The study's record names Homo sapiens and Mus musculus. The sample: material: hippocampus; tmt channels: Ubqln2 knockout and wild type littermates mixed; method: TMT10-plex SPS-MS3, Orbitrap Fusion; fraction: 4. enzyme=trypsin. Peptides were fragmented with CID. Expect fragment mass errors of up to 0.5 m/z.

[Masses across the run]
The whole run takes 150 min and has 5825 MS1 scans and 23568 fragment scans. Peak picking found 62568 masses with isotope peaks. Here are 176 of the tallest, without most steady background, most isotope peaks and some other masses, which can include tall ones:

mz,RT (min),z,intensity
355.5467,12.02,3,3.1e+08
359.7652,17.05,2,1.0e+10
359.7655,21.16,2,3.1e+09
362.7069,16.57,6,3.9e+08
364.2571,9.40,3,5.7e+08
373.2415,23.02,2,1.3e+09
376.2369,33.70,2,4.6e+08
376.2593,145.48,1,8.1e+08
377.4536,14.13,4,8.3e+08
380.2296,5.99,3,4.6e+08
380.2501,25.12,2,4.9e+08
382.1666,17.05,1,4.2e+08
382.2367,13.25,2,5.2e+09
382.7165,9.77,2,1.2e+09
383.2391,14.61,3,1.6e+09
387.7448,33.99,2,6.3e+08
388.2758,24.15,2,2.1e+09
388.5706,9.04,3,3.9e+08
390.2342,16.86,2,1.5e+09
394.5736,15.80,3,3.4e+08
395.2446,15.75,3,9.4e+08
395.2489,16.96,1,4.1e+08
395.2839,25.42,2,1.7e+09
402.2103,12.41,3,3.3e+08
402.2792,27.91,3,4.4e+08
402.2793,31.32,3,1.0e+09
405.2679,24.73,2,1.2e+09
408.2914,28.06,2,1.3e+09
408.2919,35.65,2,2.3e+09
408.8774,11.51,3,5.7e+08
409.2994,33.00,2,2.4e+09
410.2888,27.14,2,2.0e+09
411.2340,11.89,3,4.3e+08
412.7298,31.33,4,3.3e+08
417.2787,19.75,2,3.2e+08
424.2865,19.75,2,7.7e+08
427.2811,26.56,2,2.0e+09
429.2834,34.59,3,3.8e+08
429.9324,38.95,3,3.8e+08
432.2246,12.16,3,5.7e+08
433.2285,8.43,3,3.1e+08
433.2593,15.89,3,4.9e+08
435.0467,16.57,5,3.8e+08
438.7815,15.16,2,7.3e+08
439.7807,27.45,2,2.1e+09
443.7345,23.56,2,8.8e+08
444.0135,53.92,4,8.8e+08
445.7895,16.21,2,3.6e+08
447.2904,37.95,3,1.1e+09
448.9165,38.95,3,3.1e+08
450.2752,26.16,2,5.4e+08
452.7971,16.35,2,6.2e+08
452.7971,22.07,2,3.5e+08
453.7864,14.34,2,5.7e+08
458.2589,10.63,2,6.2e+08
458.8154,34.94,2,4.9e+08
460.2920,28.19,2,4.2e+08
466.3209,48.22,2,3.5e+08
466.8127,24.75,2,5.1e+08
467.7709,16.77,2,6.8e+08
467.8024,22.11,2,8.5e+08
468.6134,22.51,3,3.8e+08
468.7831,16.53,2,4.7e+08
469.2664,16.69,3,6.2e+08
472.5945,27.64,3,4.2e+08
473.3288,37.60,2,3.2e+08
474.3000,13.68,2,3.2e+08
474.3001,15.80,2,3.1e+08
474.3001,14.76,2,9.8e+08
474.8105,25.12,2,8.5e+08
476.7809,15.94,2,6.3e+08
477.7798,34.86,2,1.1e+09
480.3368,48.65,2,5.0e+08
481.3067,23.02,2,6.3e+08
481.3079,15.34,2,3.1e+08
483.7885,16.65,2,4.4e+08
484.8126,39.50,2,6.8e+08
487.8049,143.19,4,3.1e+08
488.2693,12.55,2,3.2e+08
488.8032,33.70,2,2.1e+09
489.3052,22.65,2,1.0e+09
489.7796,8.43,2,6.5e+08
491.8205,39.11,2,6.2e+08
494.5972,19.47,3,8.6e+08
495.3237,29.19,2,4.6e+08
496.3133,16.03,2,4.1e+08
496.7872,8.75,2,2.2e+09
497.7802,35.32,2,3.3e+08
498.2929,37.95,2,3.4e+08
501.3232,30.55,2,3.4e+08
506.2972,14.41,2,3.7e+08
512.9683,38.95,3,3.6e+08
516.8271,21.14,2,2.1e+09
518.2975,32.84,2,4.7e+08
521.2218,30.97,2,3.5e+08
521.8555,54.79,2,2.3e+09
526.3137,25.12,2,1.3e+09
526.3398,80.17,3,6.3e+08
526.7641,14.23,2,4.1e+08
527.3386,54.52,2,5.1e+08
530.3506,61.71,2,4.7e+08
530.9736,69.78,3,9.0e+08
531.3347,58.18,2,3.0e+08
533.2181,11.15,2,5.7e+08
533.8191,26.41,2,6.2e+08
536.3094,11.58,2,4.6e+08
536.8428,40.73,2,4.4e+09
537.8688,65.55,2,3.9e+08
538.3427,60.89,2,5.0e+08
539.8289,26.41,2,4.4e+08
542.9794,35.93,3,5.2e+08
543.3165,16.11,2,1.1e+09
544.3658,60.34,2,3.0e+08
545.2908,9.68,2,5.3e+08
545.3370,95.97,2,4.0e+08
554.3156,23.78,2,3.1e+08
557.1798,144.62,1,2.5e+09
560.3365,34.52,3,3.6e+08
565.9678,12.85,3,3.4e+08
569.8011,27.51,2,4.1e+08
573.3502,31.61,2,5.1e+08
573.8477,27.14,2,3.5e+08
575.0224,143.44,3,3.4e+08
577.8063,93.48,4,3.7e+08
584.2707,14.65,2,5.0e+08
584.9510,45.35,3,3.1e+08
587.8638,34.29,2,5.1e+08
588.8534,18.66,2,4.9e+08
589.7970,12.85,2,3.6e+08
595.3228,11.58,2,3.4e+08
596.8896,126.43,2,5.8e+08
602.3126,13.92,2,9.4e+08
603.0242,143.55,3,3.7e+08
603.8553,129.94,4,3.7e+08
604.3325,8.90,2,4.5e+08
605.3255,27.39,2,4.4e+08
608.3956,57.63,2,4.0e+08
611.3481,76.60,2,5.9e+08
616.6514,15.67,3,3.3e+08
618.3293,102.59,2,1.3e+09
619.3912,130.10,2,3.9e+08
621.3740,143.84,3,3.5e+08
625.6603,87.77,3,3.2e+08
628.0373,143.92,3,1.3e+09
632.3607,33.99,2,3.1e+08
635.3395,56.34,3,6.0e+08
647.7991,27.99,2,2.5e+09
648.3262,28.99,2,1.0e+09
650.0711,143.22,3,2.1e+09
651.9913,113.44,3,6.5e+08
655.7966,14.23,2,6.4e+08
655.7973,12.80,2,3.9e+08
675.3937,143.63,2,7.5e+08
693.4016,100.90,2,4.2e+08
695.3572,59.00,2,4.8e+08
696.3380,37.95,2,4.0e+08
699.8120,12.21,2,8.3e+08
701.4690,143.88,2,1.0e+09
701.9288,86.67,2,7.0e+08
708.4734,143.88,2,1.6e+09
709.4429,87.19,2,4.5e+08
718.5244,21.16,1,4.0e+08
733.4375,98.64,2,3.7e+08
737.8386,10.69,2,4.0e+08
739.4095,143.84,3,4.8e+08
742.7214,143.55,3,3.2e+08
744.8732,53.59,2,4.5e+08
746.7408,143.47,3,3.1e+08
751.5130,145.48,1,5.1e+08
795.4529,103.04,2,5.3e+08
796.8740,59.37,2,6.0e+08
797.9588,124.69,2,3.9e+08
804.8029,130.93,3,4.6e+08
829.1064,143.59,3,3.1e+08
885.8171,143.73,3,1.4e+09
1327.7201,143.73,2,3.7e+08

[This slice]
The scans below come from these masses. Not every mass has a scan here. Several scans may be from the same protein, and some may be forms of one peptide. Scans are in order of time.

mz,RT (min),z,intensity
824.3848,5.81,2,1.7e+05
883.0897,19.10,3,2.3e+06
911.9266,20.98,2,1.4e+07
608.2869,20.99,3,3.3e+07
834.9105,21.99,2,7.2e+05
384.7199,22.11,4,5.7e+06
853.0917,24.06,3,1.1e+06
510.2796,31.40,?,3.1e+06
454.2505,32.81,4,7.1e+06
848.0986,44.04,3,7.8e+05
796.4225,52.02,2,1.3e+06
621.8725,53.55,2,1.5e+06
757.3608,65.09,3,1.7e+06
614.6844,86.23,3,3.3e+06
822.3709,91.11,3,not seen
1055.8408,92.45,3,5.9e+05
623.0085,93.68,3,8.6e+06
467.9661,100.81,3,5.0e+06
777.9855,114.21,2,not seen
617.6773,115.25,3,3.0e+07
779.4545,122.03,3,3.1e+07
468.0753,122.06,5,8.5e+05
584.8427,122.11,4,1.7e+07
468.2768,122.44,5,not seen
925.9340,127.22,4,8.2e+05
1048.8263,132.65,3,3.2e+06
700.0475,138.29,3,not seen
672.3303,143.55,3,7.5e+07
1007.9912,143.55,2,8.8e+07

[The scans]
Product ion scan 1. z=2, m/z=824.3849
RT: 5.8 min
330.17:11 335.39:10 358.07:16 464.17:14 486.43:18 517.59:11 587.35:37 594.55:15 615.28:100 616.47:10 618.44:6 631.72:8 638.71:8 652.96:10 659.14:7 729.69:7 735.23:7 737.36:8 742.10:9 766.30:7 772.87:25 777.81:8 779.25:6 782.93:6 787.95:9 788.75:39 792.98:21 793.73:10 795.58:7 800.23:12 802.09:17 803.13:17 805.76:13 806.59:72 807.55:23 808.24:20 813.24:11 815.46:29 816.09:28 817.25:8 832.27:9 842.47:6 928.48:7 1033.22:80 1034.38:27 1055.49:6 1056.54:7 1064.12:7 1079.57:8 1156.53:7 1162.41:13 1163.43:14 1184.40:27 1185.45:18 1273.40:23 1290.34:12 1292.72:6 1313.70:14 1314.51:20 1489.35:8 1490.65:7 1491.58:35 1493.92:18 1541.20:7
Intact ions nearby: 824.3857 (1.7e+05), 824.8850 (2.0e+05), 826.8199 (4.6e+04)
Peak labels:
y(3) +EC[Carbamidomethyl]R 464.17
y(8) 1033.22
y(9) +E 1162.41
y(10) +Q 1290.34
b(1) +[TMT6plex]-Q 358.07
b(2) +Q 486.43
b(3) +E 615.28
b(7) 1055.49
b(8) +E 1184.40
b(9) +E 1313.70
y(6)-NH3 832.27
y(10)-NH3 1273.40
a(1) 330.17
a(3) 587.35
a(8) 1156.53
precursor-H2O(2+) 815.46
b(3) iso1 616.47
y(8) iso1 1034.38
b(8) iso1 1185.45
Peptide: [TMT6plex]-QQEPSQQEEC[Carbamidomethyl]R
Assignment confidence: very high

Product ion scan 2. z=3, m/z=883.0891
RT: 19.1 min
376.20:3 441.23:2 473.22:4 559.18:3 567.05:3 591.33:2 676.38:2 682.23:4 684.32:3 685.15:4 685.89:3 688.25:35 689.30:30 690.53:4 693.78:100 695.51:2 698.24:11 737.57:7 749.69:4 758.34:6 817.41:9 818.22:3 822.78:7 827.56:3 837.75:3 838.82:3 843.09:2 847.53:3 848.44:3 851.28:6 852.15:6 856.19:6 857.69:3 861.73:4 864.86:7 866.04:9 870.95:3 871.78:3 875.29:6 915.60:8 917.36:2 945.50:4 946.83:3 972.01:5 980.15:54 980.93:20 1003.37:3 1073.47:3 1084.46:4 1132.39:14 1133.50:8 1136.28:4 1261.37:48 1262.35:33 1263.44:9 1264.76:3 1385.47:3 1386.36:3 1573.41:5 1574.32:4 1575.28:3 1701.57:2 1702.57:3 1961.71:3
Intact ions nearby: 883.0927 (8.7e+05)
Peak labels:
y(1) +K[TMT6plex] 376.20
y(3) +SQ 591.33
y(4) +P 688.25
y(5) +E 817.41
y(6) +Q 945.50
y(7) +Q 1073.47
y(10) +PSQ 1385.47
y(10)(2+) 693.78
b(5) 875.29
b(6) +Q 1003.37
b(7) +E 1132.39
b(8) +E 1261.37
b(11) +PSQ 1573.41
b(12) +Q 1701.57
b(12)(2+) 851.28
b(13)(2+) +Q 915.60
b(14)(2+) +E 980.15
y(10)-H2O(2+) 684.32
y(5) iso1 818.22
b(7) iso1 1133.50
b(8) iso1 1262.35
b(11) iso1 1574.32
b(12) iso1 1702.57
Peptide: [TMT6plex]-DQC[Carbamidomethyl]NQQEEPSQQQEPSQK[TMT6plex] at M+1
Assignment confidence: very high

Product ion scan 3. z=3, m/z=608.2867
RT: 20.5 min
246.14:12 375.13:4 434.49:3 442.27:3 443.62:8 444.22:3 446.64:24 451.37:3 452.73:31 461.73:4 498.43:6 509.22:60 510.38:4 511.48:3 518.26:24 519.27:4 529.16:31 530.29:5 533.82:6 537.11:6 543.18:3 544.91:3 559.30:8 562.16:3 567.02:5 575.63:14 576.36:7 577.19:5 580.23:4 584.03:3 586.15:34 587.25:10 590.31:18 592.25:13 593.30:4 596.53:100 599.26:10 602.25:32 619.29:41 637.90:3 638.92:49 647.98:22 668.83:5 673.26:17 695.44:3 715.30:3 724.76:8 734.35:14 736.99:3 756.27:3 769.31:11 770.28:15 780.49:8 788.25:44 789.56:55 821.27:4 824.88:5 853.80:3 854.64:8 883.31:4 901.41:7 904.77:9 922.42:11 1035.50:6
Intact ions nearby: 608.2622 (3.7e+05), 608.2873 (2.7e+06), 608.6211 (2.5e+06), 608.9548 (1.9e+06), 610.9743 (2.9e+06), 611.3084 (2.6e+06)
Peak labels:
y(2) +AR 246.14
y(3) +E 375.13
y(5) +PG 529.16
y(6) +G 586.15
y(7) +S 673.26
y(8) +D 788.25
y(9) +L 901.41
y(9)(2+) 451.37
b(4) 734.35
b(5) +S 821.27
b(6) +T 922.42
b(7) +L 1035.50
b(7)(2+) 518.26
b(8)(2+) +D 575.63
b(9)(2+) +S 619.29
b(10)(2+) +G 647.98
b(12)(2+) +PG 724.76
b(13)(2+) +E 789.56
b(14)(2+) +A 824.88
y(8)-H2O 770.28
b(7)-H2O(2+) 509.22
b(10)-H2O(2+) 638.92
b(13)-H2O(2+) 780.49
precursor-H2O(3+) 602.25
y(5) iso1 530.29
y(6) iso1 587.25
Peptide: [TMT6plex]-C[Carbamidomethyl]ESQSTLDSGPGEAR
Assignment confidence: very high

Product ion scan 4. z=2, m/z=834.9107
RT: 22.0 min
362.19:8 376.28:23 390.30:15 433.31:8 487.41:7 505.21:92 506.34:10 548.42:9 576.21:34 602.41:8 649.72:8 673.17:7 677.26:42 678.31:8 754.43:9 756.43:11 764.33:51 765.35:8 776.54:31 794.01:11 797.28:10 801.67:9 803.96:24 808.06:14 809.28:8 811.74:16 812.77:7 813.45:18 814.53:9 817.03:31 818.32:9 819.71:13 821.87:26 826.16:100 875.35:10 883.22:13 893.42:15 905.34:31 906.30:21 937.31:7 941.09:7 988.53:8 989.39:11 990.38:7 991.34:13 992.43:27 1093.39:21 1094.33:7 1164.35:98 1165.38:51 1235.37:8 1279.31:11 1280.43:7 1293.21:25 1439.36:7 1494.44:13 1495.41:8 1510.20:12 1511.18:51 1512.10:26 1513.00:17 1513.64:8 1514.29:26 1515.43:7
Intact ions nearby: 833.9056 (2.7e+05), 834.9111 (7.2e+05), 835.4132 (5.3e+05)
Peak labels:
y(1) +K[TMT6plex] 376.28
y(2) +E 505.21
y(5) +SGD 764.33
y(6) +E 893.42
y(8) +TV 1093.39
b(3) +[TMT6plex]-C[Carbamidomethyl]GE 576.21
b(6) +TVE 905.34
b(9) +SGD 1164.35
y(6)-H2O 875.35
a(1) 362.19
y(4) or b(4) 677.26
y(7) or b(7) 992.43
precursor-H2O(2+) 826.16
y(2) iso1 506.34
y(5) iso1 765.35
b(6) iso1 906.30
y(8) iso1 1094.33
b(9) iso1 1165.38
Peptide: [TMT6plex]-C[Carbamidomethyl]GETVESGDEK[TMT6plex]
Assignment confidence: very high

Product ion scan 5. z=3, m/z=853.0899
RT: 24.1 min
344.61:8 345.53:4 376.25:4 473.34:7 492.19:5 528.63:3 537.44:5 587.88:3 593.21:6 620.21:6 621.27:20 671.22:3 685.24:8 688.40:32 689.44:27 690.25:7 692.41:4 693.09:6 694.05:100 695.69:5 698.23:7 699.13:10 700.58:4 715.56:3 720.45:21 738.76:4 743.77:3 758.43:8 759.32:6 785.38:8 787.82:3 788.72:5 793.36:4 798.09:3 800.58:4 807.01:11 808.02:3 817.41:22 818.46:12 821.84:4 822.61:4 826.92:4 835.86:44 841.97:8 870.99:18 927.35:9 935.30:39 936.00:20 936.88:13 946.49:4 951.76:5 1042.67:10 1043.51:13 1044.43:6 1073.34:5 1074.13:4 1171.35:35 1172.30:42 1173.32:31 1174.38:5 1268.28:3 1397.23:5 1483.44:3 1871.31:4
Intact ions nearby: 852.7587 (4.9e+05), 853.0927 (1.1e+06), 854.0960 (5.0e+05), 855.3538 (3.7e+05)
Peak labels:
y(1) +K[TMT6plex] 376.25
y(4) +PSQ 688.40
y(4)(2+) 344.61
y(5) +E 817.41
y(7)(2+) +QQ 537.44
y(10)(2+) +PSQ[Deamidated] 694.05
y(11)(2+) +E 758.43
b(5) 785.38
b(8) +QEE 1171.35
b(12)(2+) 807.01
b(13)(2+) +Q 870.99
b(14)(2+) +E 935.30
y(10)-NH3(2+) or y(10)-H2O(2+) 685.24
y(6)-H2O or b(14)-NH3(2+) 927.35
b(7) or y(16)(2+) 1042.67
y(5) iso1 818.46
Peptide: [TMT6plex]-DQPSQQEEPSQ[Deamidated]QQEPSQK[TMT6plex]
Assignment confidence: low
Runners-up: [TMT6plex]-DQPSQQEEPSQQQ[Deamidated]EPSQK[TMT6plex], very low; [TMT6plex]-DQPSQQEEPSQQ[Deamidated]QEPSQK[TMT6plex], very low; [TMT6plex]-DQPSQQ[Deamidated]EEPSQQQEPSQK[TMT6plex], very low
The site of the modification is ambiguous.

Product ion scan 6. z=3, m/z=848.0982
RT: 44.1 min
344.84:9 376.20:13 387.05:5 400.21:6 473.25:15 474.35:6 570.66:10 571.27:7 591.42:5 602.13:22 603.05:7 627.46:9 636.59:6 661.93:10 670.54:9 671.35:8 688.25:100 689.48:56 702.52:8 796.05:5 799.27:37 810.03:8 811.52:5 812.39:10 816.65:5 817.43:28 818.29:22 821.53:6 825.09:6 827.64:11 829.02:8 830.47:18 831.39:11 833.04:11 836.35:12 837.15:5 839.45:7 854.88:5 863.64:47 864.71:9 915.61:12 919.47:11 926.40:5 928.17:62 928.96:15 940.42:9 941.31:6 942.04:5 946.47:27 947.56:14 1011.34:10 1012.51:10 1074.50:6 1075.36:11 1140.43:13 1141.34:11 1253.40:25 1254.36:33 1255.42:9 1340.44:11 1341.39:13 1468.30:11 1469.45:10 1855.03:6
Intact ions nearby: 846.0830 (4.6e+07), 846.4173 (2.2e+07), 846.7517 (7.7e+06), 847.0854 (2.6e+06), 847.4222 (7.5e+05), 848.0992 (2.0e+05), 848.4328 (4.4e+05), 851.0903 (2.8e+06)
Peak labels:
y(1) +K[TMT6plex] 376.20
y(3) +SQ 591.42
y(4) +P 688.25
y(5) +E 817.43
y(6) +E 946.47
y(7) +Q 1074.50
b(2) +[TMT6plex]-DQ 473.25
b(5) +PNQ 812.39
b(6) +Q 940.42
b(7) +A 1011.34
b(8) +E 1140.43
b(9) +L 1253.40
b(9)(2+) 627.46
b(10) +S 1340.44
b(12)(2+) +QQ 799.27
b(13)(2+) +E 863.64
b(14)(2+) +E 928.17
b(10)-H2O(2+) 661.93
b(2) iso1 474.35
b(6) iso1 941.31
y(6) iso1 947.56
b(8) iso1 1141.34
Peptide: [TMT6plex]-DQPNQQAELSQQEEPSQK[TMT6plex]
Assignment confidence: very high

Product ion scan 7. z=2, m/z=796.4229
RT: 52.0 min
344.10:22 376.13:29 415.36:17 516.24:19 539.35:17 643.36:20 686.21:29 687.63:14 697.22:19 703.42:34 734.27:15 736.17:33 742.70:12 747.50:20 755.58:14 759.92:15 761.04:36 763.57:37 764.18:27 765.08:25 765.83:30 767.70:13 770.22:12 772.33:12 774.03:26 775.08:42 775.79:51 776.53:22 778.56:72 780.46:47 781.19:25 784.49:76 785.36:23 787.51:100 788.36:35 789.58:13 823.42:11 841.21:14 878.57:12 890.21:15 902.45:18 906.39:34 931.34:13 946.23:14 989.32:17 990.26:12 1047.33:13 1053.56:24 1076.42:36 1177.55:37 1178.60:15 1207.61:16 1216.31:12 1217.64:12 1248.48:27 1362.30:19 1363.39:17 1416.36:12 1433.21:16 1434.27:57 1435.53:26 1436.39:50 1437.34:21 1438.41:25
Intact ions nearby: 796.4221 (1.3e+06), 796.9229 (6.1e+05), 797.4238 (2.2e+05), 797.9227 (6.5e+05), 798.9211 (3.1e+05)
Peak labels:
y(1) +K[TMT6plex] 376.13
y(2) +Y 539.35
y(3) +F 686.21
y(5) +SE 902.45
y(6) +S 989.32
y(7) +S 1076.42
y(8) +T 1177.55
y(9) +A 1248.48
b(1) +[TMT6plex]-N 344.10
b(2) +A 415.36
b(3) +T 516.24
b(7) 906.39
b(8) +F 1053.56
b(9) +Y 1216.31
precursor-H2O(2+) 787.51
y(6) iso1 990.26
y(8) iso1 1178.60
Peptide: [TMT6plex]-NATSSSEFYK[TMT6plex]
Assignment confidence: very high

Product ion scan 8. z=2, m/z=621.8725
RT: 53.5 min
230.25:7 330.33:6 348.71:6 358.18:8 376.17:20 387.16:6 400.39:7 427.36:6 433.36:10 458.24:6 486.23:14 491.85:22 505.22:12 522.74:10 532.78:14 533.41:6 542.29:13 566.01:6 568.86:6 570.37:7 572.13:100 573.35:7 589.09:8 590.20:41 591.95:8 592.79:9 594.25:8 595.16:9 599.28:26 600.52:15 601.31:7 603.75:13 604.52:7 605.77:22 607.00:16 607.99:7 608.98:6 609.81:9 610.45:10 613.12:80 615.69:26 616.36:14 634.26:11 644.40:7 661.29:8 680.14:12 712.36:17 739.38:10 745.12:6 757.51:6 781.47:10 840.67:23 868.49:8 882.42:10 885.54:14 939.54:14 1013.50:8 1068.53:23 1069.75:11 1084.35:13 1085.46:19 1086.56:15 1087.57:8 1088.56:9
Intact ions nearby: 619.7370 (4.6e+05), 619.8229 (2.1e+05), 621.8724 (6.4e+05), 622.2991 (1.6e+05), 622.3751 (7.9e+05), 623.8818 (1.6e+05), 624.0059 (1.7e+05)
Peak labels:
y(5) 644.40
y(6) +L 757.51
y(7) +Q 885.54
b(1) +[TMT6plex]-Q 358.18
b(2) +Q 486.23
b(3) +L 599.28
b(4) +I 712.36
b(6) +QV 939.54
b(7) +E 1068.53
y(6)-H2O 739.38
y(7)-NH3 868.49
a(1) 330.33
a(2) 458.24
precursor-H2O(2+) 613.12
Peptide: [TMT6plex]-QQLIQVER
Assignment confidence: very high

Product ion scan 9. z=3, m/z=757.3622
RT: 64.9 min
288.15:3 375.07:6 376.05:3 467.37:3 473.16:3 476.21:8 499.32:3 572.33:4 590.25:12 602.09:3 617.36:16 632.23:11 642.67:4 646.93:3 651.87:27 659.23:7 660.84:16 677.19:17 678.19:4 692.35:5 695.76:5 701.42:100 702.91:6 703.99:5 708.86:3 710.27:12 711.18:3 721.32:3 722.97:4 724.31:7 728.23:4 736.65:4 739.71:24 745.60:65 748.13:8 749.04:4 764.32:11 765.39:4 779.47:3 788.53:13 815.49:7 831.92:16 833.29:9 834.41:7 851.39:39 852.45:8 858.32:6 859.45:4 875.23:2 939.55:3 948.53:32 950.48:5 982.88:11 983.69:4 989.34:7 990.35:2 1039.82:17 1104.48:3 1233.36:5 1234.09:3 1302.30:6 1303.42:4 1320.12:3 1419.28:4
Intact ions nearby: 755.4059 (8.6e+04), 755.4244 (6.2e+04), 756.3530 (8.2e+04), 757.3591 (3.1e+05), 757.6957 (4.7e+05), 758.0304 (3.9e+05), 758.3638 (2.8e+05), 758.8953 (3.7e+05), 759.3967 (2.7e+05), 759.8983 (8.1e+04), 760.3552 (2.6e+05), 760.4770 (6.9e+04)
Peak labels:
y(2) +LR 288.15
y(3) +S 375.07
y(4) +T 476.21
y(5) +N 590.25
y(6) +S 677.19
y(7) +S 764.32
y(8) +S 851.39
y(9) +V 950.48
b(4) 632.23
b(6) +PE 858.32
b(7) +M 989.34
b(8) +D 1104.48
b(9) +E 1233.36
b(9)(2+) 617.36
b(10)(2+) +S 660.84
b(11)(2+) +V 710.27
b(16)(2+) 948.53
y(5)-H2O 572.33
y(6)-H2O 659.23
y(8)-H2O 833.29
b(10)-H2O(2+) 651.87
b(11)-H2O(2+) 701.42
b(13)-H2O(2+) 788.53
b(14)-H2O(2+) 831.92
b(17)-H2O(2+) 982.88
b(18)-H2O(2+) or b(18)-NH3(2+) 1039.82
y(6) iso1 678.19
y(7) iso1 765.39
y(8) iso1 852.45
b(6) iso1 859.45
b(7) iso1 990.35
Peptide: [TMT6plex]-TAETPEMDESVSSSNTSLR
Assignment confidence: very high

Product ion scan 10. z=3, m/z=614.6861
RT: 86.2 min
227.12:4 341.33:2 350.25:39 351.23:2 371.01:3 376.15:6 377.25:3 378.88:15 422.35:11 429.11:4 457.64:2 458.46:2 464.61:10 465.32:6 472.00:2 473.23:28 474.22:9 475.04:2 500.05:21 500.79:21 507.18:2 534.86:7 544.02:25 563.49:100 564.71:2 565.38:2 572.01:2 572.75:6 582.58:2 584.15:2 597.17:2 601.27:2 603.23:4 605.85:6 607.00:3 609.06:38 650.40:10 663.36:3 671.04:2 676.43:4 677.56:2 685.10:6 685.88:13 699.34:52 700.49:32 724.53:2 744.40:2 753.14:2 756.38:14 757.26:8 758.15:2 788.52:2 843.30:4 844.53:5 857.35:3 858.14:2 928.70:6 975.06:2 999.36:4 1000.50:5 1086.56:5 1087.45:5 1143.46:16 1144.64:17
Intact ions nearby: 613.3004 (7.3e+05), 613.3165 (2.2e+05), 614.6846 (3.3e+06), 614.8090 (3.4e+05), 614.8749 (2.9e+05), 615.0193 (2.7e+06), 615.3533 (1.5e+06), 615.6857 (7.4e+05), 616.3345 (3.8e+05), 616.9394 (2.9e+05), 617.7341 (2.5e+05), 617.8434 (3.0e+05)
Peak labels:
y(1) +K[TMT6plex] 376.15
y(2) +P 473.23
y(4) +PE 699.34
y(4)(2+) 350.25
y(5) +G 756.38
y(5)(2+) 378.88
y(6) +S 843.30
y(6)(2+) 422.35
y(7)(2+) +A 457.64
b(6) 857.35
b(7)(2+) +A 464.61
b(8) +A 999.36
b(8)(2+) 500.05
b(9) +S 1086.56
b(9)(2+) 544.02
b(10) +G 1143.46
b(9)-H2O(2+) 534.86
b(10)-H2O(2+) 563.49
b(12)-H2O(2+) 676.43
y(2) iso1 474.22
y(5) iso1 757.26
Peptide: [TMT6plex]-ALQDSLAASGPEPK[TMT6plex]
Assignment confidence: very high

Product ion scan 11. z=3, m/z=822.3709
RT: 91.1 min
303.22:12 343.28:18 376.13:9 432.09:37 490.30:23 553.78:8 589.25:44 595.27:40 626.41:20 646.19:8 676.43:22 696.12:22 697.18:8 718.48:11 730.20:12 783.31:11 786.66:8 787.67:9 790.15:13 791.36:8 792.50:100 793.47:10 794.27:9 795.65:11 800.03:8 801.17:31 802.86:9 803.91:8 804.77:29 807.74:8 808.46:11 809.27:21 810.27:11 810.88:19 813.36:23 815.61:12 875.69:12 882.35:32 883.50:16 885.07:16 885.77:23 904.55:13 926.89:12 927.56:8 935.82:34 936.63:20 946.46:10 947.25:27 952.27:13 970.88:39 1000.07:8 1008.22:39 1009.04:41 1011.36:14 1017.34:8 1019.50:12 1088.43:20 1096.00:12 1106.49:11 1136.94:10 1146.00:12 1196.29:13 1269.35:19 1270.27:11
Peak labels:
y(4) 595.27
y(5) +T 696.12
y(6) +W 882.35
y(7) +E 1011.36
y(9) +GQ 1196.29
b(7) 1019.50
b(8) +S 1106.49
b(8)(2+) 553.78
b(9) +Y 1269.35
b(12)(2+) +GQE 792.50
b(14)(2+) +WT 935.82
b(17)(2+) +YEQ 1146.00
b(8)-H2O 1088.43
b(12)-H2O(2+) 783.31
b(14)-H2O(2+) 926.89
b(17)-H2O(2+) 1136.94
y(2) or a(1) 303.22
y(3) or b(2) 432.09
b(15)-H2O(2+) or y(16)-H2O(2+) 1008.22
y(5) iso1 697.18
y(6) iso1 883.50
b(9) iso1 1270.27
Peptide: [TMT6plex]-TTN[Deamidated]DLEDSYGQEWTYEQR
Assignment confidence: high

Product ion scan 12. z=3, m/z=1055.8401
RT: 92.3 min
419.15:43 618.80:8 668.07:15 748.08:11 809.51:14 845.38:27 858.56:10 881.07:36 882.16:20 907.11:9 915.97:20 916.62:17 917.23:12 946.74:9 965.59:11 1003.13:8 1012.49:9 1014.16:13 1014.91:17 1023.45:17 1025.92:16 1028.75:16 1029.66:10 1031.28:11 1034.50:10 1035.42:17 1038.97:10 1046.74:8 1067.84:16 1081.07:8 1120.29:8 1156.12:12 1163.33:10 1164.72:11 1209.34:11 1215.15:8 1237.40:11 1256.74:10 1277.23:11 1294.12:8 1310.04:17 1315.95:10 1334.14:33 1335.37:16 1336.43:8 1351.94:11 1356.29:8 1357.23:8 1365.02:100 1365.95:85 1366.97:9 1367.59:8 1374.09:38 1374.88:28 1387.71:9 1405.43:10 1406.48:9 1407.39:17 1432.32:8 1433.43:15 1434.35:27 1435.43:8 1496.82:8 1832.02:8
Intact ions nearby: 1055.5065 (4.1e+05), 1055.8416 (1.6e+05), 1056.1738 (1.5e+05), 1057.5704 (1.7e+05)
Peak labels: none
Peptide: no reliable match

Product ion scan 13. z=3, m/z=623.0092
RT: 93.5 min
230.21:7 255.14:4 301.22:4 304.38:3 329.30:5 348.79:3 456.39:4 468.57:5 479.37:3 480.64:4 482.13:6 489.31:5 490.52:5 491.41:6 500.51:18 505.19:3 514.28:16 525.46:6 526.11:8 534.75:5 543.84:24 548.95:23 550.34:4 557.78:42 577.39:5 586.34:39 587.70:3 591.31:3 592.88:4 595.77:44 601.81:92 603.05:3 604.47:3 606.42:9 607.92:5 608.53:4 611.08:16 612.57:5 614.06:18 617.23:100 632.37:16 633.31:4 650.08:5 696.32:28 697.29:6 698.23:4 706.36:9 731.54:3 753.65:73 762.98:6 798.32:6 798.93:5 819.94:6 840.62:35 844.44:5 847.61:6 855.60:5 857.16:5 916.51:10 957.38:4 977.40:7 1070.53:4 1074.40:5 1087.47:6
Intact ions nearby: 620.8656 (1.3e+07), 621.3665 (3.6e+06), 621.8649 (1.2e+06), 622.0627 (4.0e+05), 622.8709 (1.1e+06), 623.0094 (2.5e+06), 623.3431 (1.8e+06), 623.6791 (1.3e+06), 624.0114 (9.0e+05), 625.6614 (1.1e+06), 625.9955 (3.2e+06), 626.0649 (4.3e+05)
Peak labels:
y(4) 456.39
y(7) +PSL 753.65
y(8) +S 840.62
y(9) +H 977.40
y(9)(2+) 489.31
y(11)(2+) +PP 586.34
b(4) 696.32
b(7)(2+) +PPH 514.28
b(8)(2+) +S 557.78
b(9)(2+) +P 606.42
b(11)(2+) +SL 706.36
b(12)(2+) +I 762.98
y(2)-NH3 255.14
b(8)-H2O(2+) 548.95
precursor-H2O(3+) 617.23
b(4) iso1 697.29
Peptide: [TMT6plex]-TFAM[Oxidation]PPHSPSLIAPR
Assignment confidence: very high

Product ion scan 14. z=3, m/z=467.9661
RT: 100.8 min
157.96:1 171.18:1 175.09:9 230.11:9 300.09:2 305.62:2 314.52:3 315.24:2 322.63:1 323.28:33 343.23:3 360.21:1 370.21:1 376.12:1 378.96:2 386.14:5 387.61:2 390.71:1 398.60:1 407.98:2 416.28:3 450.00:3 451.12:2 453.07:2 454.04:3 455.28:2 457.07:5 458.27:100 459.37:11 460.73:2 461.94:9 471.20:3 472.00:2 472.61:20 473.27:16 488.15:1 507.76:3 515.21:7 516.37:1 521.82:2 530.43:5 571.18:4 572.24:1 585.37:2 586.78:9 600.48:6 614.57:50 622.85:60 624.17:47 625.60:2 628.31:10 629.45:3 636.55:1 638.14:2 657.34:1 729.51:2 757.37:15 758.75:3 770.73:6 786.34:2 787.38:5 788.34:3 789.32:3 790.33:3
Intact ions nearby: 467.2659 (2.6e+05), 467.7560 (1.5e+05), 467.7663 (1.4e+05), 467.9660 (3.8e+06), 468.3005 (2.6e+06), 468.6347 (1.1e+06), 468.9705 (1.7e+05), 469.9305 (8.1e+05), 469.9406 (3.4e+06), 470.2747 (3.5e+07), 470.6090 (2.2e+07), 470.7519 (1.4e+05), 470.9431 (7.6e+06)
Peak labels:
y(1) +R 175.09
y(3)(2+) +LK[TMT6plex] 323.28
y(4)(2+) +E 387.61
y(5)(2+) +G 416.28
y(6)(2+) +L 472.61
y(7)(2+) +D 530.43
b(1) +[TMT6plex]-L 343.23
b(2) +D 458.27
b(2)(2+) 230.11
b(4) +LG 628.31
b(5) +E 757.37
b(7)(2+) +LK[TMT6plex] 614.57
b(4)-H2O(2+) 305.62
precursor-H2O(3+) 461.94
b(2) iso1 459.37
b(4) iso1 629.45
Peptide: [TMT6plex]-LDLGELK[TMT6plex]R
Assignment confidence: very high

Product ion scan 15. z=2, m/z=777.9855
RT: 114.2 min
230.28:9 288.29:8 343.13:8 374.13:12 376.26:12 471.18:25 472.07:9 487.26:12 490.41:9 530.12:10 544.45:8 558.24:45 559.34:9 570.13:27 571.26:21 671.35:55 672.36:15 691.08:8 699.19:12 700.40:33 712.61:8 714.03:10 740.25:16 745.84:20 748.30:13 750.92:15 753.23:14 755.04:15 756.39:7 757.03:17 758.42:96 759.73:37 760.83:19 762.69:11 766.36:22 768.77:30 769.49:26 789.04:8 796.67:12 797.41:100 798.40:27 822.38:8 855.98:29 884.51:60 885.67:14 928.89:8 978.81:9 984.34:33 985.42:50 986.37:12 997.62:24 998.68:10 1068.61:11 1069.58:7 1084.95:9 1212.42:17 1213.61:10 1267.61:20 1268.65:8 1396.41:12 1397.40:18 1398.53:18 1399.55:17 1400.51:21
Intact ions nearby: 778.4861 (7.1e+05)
Peak labels:
y(1) +K[TMT6plex] 376.26
y(4) +PLN 700.40
y(5) +P 797.41
y(6) +S 884.51
y(7) +L 997.62
y(8) +A 1068.61
b(2) +[TMT6plex]-GS 374.13
b(3) +L 487.26
b(4) +A 558.24
b(5) +L 671.35
b(6) +S 758.42
y(2) or y(7)-H2O(2+) 490.41
precursor-H2O(2+) 768.77
b(4) iso1 559.34
b(5) iso1 672.36
y(5) iso1 798.40
y(6) iso1 885.67
y(7) iso1 998.68
y(8) iso1 1069.58
Peptide: [TMT6plex]-GSLALSPPLNK[TMT6plex]
Assignment confidence: very high

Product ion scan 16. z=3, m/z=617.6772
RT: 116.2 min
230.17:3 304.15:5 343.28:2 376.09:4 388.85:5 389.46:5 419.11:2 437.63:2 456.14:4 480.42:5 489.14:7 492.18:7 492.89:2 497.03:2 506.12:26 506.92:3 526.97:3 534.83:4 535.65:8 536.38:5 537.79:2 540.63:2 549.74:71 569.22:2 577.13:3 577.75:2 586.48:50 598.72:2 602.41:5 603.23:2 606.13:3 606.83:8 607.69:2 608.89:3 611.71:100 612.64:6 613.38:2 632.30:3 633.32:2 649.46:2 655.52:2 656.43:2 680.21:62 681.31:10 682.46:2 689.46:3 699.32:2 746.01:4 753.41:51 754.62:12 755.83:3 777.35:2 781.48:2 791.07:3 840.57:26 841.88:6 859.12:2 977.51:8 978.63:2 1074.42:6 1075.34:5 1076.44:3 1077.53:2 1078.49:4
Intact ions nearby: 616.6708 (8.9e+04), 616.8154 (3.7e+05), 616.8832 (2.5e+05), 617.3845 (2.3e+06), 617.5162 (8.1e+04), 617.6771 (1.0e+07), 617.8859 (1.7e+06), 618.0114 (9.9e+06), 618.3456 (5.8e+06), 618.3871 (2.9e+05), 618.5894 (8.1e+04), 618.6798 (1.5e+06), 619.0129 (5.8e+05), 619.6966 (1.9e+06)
Relative to scan 13, this peptide measures about 16.00 Da lighter. The peaks in common include scan 13's y(4), y(7), y(8), y(9), y(9)(2+) and y(11)(2+). Shifted by that mass, divided by the ion's charge: scan 13's b(4) to 680.21, b(7)(2+) to 506.12, b(8)(2+) to 549.74.
Peak labels:
y(3) +APR 343.28
y(4) +I 456.14
y(6) +SL 656.43
y(7) +P 753.41
y(8) +S 840.57
y(9) +H 977.51
y(9)(2+) 489.14
y(10) +P 1074.42
y(11)(2+) +P 586.48
b(4) 680.21
b(5) +P 777.35
b(7)(2+) +PH 506.12
b(8)(2+) +S 549.74
precursor-H2O(3+) 611.71
b(4) iso1 681.31
y(9) iso1 978.63
Peptide: [TMT6plex]-TFAMPPHSPSLIAPR
Assignment confidence: very high

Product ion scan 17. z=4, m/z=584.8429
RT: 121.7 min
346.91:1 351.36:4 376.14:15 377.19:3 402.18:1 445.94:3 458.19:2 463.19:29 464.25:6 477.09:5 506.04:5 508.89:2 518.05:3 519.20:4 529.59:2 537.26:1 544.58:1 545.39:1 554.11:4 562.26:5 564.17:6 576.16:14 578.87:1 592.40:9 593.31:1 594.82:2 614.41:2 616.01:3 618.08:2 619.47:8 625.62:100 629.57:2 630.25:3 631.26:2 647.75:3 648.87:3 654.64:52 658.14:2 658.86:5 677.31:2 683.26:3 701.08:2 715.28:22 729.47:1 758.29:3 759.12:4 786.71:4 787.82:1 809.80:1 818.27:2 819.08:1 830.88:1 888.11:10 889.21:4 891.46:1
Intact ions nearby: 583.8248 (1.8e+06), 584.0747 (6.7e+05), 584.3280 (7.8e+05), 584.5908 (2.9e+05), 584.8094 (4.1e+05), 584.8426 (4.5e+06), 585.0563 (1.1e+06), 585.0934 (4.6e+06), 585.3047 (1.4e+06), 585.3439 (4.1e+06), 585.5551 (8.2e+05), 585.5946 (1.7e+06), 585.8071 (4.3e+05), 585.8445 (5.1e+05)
Peak labels:
y(1) +K[TMT6plex] 376.14
y(2) +S 463.19
y(3) +V 562.26
b(10)(2+) 715.28
b(14)(2+) 888.11
y(1) iso1 377.19
y(2) iso1 464.25
Peptide: [TMT6plex]-K[TMT6plex]ADIGIAMGISGSDVSK[TMT6plex]
Assignment confidence: very high

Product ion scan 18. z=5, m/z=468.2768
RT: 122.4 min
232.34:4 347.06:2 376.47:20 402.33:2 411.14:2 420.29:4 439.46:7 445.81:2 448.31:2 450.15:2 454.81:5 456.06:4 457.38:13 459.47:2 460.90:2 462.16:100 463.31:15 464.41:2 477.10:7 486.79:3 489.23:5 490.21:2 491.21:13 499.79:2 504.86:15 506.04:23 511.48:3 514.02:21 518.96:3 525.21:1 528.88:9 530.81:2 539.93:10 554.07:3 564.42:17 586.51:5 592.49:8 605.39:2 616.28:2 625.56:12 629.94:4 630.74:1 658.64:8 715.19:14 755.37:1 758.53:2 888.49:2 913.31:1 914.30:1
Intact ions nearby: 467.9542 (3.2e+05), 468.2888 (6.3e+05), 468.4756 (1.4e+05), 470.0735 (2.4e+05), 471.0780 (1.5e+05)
Peak labels:
y(1) +K[TMT6plex] 376.47
y(2)(2+) +S 232.34
y(8)(2+) 511.48
y(9)(2+) +G 539.93
y(10)(2+) +M 605.39
b(6)(2+) 528.88
b(7)(2+) +A 564.42
b(8)(2+) +M 629.94
b(10)(2+) +GI 715.19
b(2) or b(9)(2+) 658.64
Peptide: [TMT6plex]-K[TMT6plex]ADIGIAMGISGSDVSK[TMT6plex] at M+1
Assignment confidence: very high

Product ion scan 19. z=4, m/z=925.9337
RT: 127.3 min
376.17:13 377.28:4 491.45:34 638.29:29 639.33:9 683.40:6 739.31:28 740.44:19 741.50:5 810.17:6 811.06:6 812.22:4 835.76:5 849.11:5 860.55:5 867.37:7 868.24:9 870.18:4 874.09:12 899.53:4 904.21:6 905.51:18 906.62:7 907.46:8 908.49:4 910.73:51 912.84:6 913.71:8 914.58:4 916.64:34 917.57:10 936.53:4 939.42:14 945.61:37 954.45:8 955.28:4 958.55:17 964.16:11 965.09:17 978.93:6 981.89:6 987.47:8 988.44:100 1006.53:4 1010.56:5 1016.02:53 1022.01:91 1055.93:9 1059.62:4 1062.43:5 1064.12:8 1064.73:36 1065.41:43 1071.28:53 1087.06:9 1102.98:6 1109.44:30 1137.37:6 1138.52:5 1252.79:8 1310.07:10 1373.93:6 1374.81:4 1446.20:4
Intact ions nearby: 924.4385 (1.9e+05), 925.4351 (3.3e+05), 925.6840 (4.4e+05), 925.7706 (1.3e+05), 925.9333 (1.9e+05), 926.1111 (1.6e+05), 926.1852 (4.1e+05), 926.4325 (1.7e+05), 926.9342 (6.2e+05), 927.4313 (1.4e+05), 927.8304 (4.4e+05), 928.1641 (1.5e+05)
Peak labels:
y(1) +K[TMT6plex] 376.17
y(3) +FD 638.29
y(4) +T 739.31
y(6) +GA 867.37
y(7) +S 954.45
b(16)(2+) 1087.06
b(17)(2+) +T 1137.37
b(19)(2+) +TE 1252.79
b(20)(2+) +D 1310.07
b(21)(3+) +Q 916.64
b(22)(3+) +S 945.61
b(23)(2+) +G 1446.20
b(24)(3+) +A 988.44
b(25)(3+) +T 1022.01
y(7)-H2O 936.53
y(16)-H2O(2+) 981.89
y(3) iso1 639.33
y(7) iso1 955.28
Peptide: [TMT6plex]-M[Oxidation]TVAHMWFDN[Deamidated]QIHEADTTEDQSGATFDK[TMT6plex]
Assignment confidence: low
Runners-up: [TMT6plex]-MTVAHM[Oxidation]WFDN[Deamidated]QIHEADTTEDQSGATFDK[TMT6plex], very low; [TMT6plex]-M[Oxidation]TVAHMWFDNQIHEADTTEDQSGATFDK[TMT6plex] at M+1, very low

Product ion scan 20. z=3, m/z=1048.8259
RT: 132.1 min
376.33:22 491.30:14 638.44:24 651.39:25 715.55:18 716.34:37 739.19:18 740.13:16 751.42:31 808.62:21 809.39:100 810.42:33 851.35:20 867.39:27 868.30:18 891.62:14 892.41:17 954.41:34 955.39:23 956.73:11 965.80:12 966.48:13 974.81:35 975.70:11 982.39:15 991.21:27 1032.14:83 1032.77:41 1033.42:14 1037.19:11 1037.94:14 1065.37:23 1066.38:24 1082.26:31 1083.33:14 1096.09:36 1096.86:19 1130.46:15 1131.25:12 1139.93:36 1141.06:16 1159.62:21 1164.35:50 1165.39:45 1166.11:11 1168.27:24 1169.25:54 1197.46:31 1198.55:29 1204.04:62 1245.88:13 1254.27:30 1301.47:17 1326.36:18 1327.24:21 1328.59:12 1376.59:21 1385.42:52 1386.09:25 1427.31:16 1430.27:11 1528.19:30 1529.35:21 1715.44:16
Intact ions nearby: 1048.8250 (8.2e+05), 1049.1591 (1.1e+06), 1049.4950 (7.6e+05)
Peak labels:
y(1) +K[TMT6plex] 376.33
y(2) +D 491.30
y(3) +F 638.44
y(4) +T 739.19
y(6) +GA 867.39
y(7) +S 954.41
y(8) +Q 1082.26
y(9) +D 1197.46
y(10) +E 1326.36
y(16)(2+) 991.21
b(4) 809.39
b(7) +NQI 1164.35
b(8) +H 1301.47
b(8)(2+) 651.39
b(10)(2+) +EA 751.42
b(11)(2+) +D 808.62
b(14)(2+) +TTE 974.81
b(15)(2+) +D 1032.14
b(16)(2+) +Q 1096.09
b(17)(2+) +S 1139.93
b(20)(2+) +GAT 1254.27
b(22)(2+) +FD 1385.42
y(8)-NH3 1065.37
b(6)-H2O 1033.42
b(17)-H2O(2+) 1130.46
b(18)(2+) or y(19)(2+) 1168.27
y(6) iso1 868.30
y(7) iso1 955.39
y(8) iso1 1083.33
b(7) iso1 1165.39
y(9) iso1 1198.55
Peptide: [TMT6plex]-MWFDNQIHEADTTEDQSGATFDK[TMT6plex]
Assignment confidence: very high

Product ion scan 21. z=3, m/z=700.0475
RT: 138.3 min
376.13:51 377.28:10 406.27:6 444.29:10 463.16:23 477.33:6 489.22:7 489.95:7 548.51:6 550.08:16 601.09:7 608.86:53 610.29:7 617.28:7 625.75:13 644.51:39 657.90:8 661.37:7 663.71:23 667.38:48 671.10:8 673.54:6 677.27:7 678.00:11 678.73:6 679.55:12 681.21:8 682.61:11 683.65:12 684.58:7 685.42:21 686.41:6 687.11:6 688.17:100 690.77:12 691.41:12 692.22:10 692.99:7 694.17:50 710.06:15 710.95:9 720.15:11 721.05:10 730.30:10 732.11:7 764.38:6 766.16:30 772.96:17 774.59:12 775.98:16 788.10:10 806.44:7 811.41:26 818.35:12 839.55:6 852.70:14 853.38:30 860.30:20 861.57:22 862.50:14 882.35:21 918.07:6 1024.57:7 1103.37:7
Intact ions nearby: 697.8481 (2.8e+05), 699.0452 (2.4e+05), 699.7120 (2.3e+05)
Peak labels:
y(1) +K[TMT6plex] 376.13
y(2) +S 463.16
y(3) +S 550.08
y(4) +C[Carbamidomethyl] 710.06
y(5) +T 811.41
y(5)(2+) 406.27
y(6) +A 882.35
b(2) +[TMT6plex]-LT 444.29
b(8) 1103.37
b(9)(2+) +L 608.86
b(10)(2+) +A 644.51
b(13)(2+) +TC[Carbamidomethyl]S 818.35
y(7)-H2O(2+) 489.22
y(10)-H2O(2+) 677.27
precursor-H2O(3+) 694.17
y(1) iso1 377.28
y(4) iso1 710.95
Peptide: [TMT6plex]-LTPGEVYNLATC[Carbamidomethyl]SSK[TMT6plex]
Assignment confidence: very high

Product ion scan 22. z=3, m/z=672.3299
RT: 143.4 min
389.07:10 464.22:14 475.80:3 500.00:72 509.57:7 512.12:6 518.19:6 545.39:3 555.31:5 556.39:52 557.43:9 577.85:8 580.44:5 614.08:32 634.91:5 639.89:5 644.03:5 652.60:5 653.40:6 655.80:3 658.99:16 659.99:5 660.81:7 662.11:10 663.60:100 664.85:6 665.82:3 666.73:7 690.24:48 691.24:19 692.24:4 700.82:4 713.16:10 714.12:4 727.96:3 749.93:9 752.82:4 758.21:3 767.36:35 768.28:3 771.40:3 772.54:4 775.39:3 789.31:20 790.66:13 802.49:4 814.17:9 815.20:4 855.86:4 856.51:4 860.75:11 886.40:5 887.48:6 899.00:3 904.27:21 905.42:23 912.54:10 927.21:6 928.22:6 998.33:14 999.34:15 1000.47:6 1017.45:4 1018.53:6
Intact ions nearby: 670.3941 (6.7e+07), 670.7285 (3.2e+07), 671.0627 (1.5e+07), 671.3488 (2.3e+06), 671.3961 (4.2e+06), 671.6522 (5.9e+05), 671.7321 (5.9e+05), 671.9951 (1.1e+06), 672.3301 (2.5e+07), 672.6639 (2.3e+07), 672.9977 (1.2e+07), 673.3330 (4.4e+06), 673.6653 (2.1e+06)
Peak labels:
y(3) +TLR 389.07
y(4) +E 518.19
y(6) +DG 690.24
y(7) +V 789.31
y(8) +D 904.27
y(9) +L 1017.45
b(6)(2+) 464.22
b(7) +A 998.33
b(8)(2+) +L 556.39
b(9)(2+) +D 614.08
b(10)(2+) +V 663.60
b(13)(2+) +DGE 814.17
y(6) iso1 691.24
Peptide: [TMT6plex]-GFFC[Carbamidomethyl]DAALDVDGETLR
Assignment confidence: very high

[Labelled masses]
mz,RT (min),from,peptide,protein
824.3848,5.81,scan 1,[TMT6plex]-QQEPSQQEEC[Carbamidomethyl]R,Zscan18
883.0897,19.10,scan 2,[TMT6plex]-DQC[Carbamidomethyl]NQQEEPSQQQEPSQK[TMT6plex] at M+1,Zscan18
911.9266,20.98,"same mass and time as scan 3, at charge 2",[TMT6plex]-C[Carbamidomethyl]ESQSTLDSGPGEAR,Nptx1
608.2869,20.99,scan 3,[TMT6plex]-C[Carbamidomethyl]ESQSTLDSGPGEAR,Nptx1
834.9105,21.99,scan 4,[TMT6plex]-C[Carbamidomethyl]GETVESGDEK[TMT6plex],Dbr1
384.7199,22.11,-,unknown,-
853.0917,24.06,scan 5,[TMT6plex]-DQPSQQEEPSQ[Deamidated]QQEPSQK[TMT6plex] (site uncertain),Zscan18
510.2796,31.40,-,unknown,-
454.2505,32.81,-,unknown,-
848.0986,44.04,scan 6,[TMT6plex]-DQPNQQAELSQQEEPSQK[TMT6plex],Zscan18
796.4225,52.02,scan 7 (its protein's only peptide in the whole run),[TMT6plex]-NATSSSEFYK[TMT6plex],Amot (rests on one peptide)
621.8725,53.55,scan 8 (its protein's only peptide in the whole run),[TMT6plex]-QQLIQVER,Bicd1 (rests on one peptide)
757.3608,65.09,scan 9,[TMT6plex]-TAETPEMDESVSSSNTSLR,Mast4
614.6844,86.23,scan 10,[TMT6plex]-ALQDSLAASGPEPK[TMT6plex],Mast4
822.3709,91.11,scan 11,[TMT6plex]-TTN[Deamidated]DLEDSYGQEWTYEQR,Atp1a2
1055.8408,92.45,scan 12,unknown,-
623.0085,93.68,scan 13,[TMT6plex]-TFAM[Oxidation]PPHSPSLIAPR,Icam5
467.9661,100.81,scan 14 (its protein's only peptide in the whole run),[TMT6plex]-LDLGELK[TMT6plex]R,Lrrc4b (or a close relative) (rests on one peptide)
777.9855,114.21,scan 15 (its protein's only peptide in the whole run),[TMT6plex]-GSLALSPPLNK[TMT6plex],Ift22 (rests on one peptide)
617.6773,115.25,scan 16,[TMT6plex]-TFAMPPHSPSLIAPR,Icam5
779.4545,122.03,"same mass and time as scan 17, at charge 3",[TMT6plex]-K[TMT6plex]ADIGIAMGISGSDVSK[TMT6plex],Atp1a2 (or a close relative)
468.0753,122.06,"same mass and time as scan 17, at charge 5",[TMT6plex]-K[TMT6plex]ADIGIAMGISGSDVSK[TMT6plex],Atp1a2 (or a close relative)
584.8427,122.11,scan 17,[TMT6plex]-K[TMT6plex]ADIGIAMGISGSDVSK[TMT6plex],Atp1a2 (or a close relative)
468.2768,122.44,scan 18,[TMT6plex]-K[TMT6plex]ADIGIAMGISGSDVSK[TMT6plex] at M+1,Atp1a2 (or a close relative)
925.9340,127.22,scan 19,[TMT6plex]-M[Oxidation]TVAHMWFDN[Deamidated]QIHEADTTEDQSGATFDK[TMT6plex] (only a guess),"Atp1a2, if the peptide is right"
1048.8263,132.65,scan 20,[TMT6plex]-MWFDNQIHEADTTEDQSGATFDK[TMT6plex],Atp1a2
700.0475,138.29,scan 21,[TMT6plex]-LTPGEVYNLATC[Carbamidomethyl]SSK[TMT6plex],Nptx1
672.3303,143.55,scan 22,[TMT6plex]-GFFC[Carbamidomethyl]DAALDVDGETLR,Icam5
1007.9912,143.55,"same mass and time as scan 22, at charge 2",[TMT6plex]-GFFC[Carbamidomethyl]DAALDVDGETLR,Icam5

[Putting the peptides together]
- Scans 1, 2, 5 and 6: 4 peptides of Zinc finger and SCAN domain containing 18 (Zscan18, E9PUD6). These scans cover residues 49-59, 276-293 and 312-347 of its 809 residues.
- Scans 3 and 21: 2 peptides of Neuronal pentraxin-1 (Nptx1, Q62443). These scans cover residues 89-103 and 386-400 of its 432 residues.
- Scans 9 and 10: 2 peptides of Microtubule-associated serine/threonine-protein kinase 4 (Mast4, Q811L6). These scans cover residues 540-558 and 1879-1892 of its 2618 residues.
- Scans 11, 17, 18 and 20: 3 peptides of Sodium/potassium-transporting ATPase subunit alpha-2 (Atp1a2, Q6PIE5). These scans cover residues 389-411, 724-740 and 891-908 of its 1020 residues. 1 of the peptides could also come from a close relative. Scan 19 may belong here too.
- Scans 13, 16 and 22: 2 peptides of Intercellular adhesion molecule 5 (Icam5, Q60625). These scans cover residues 223-237 and 380-395 of its 917 residues.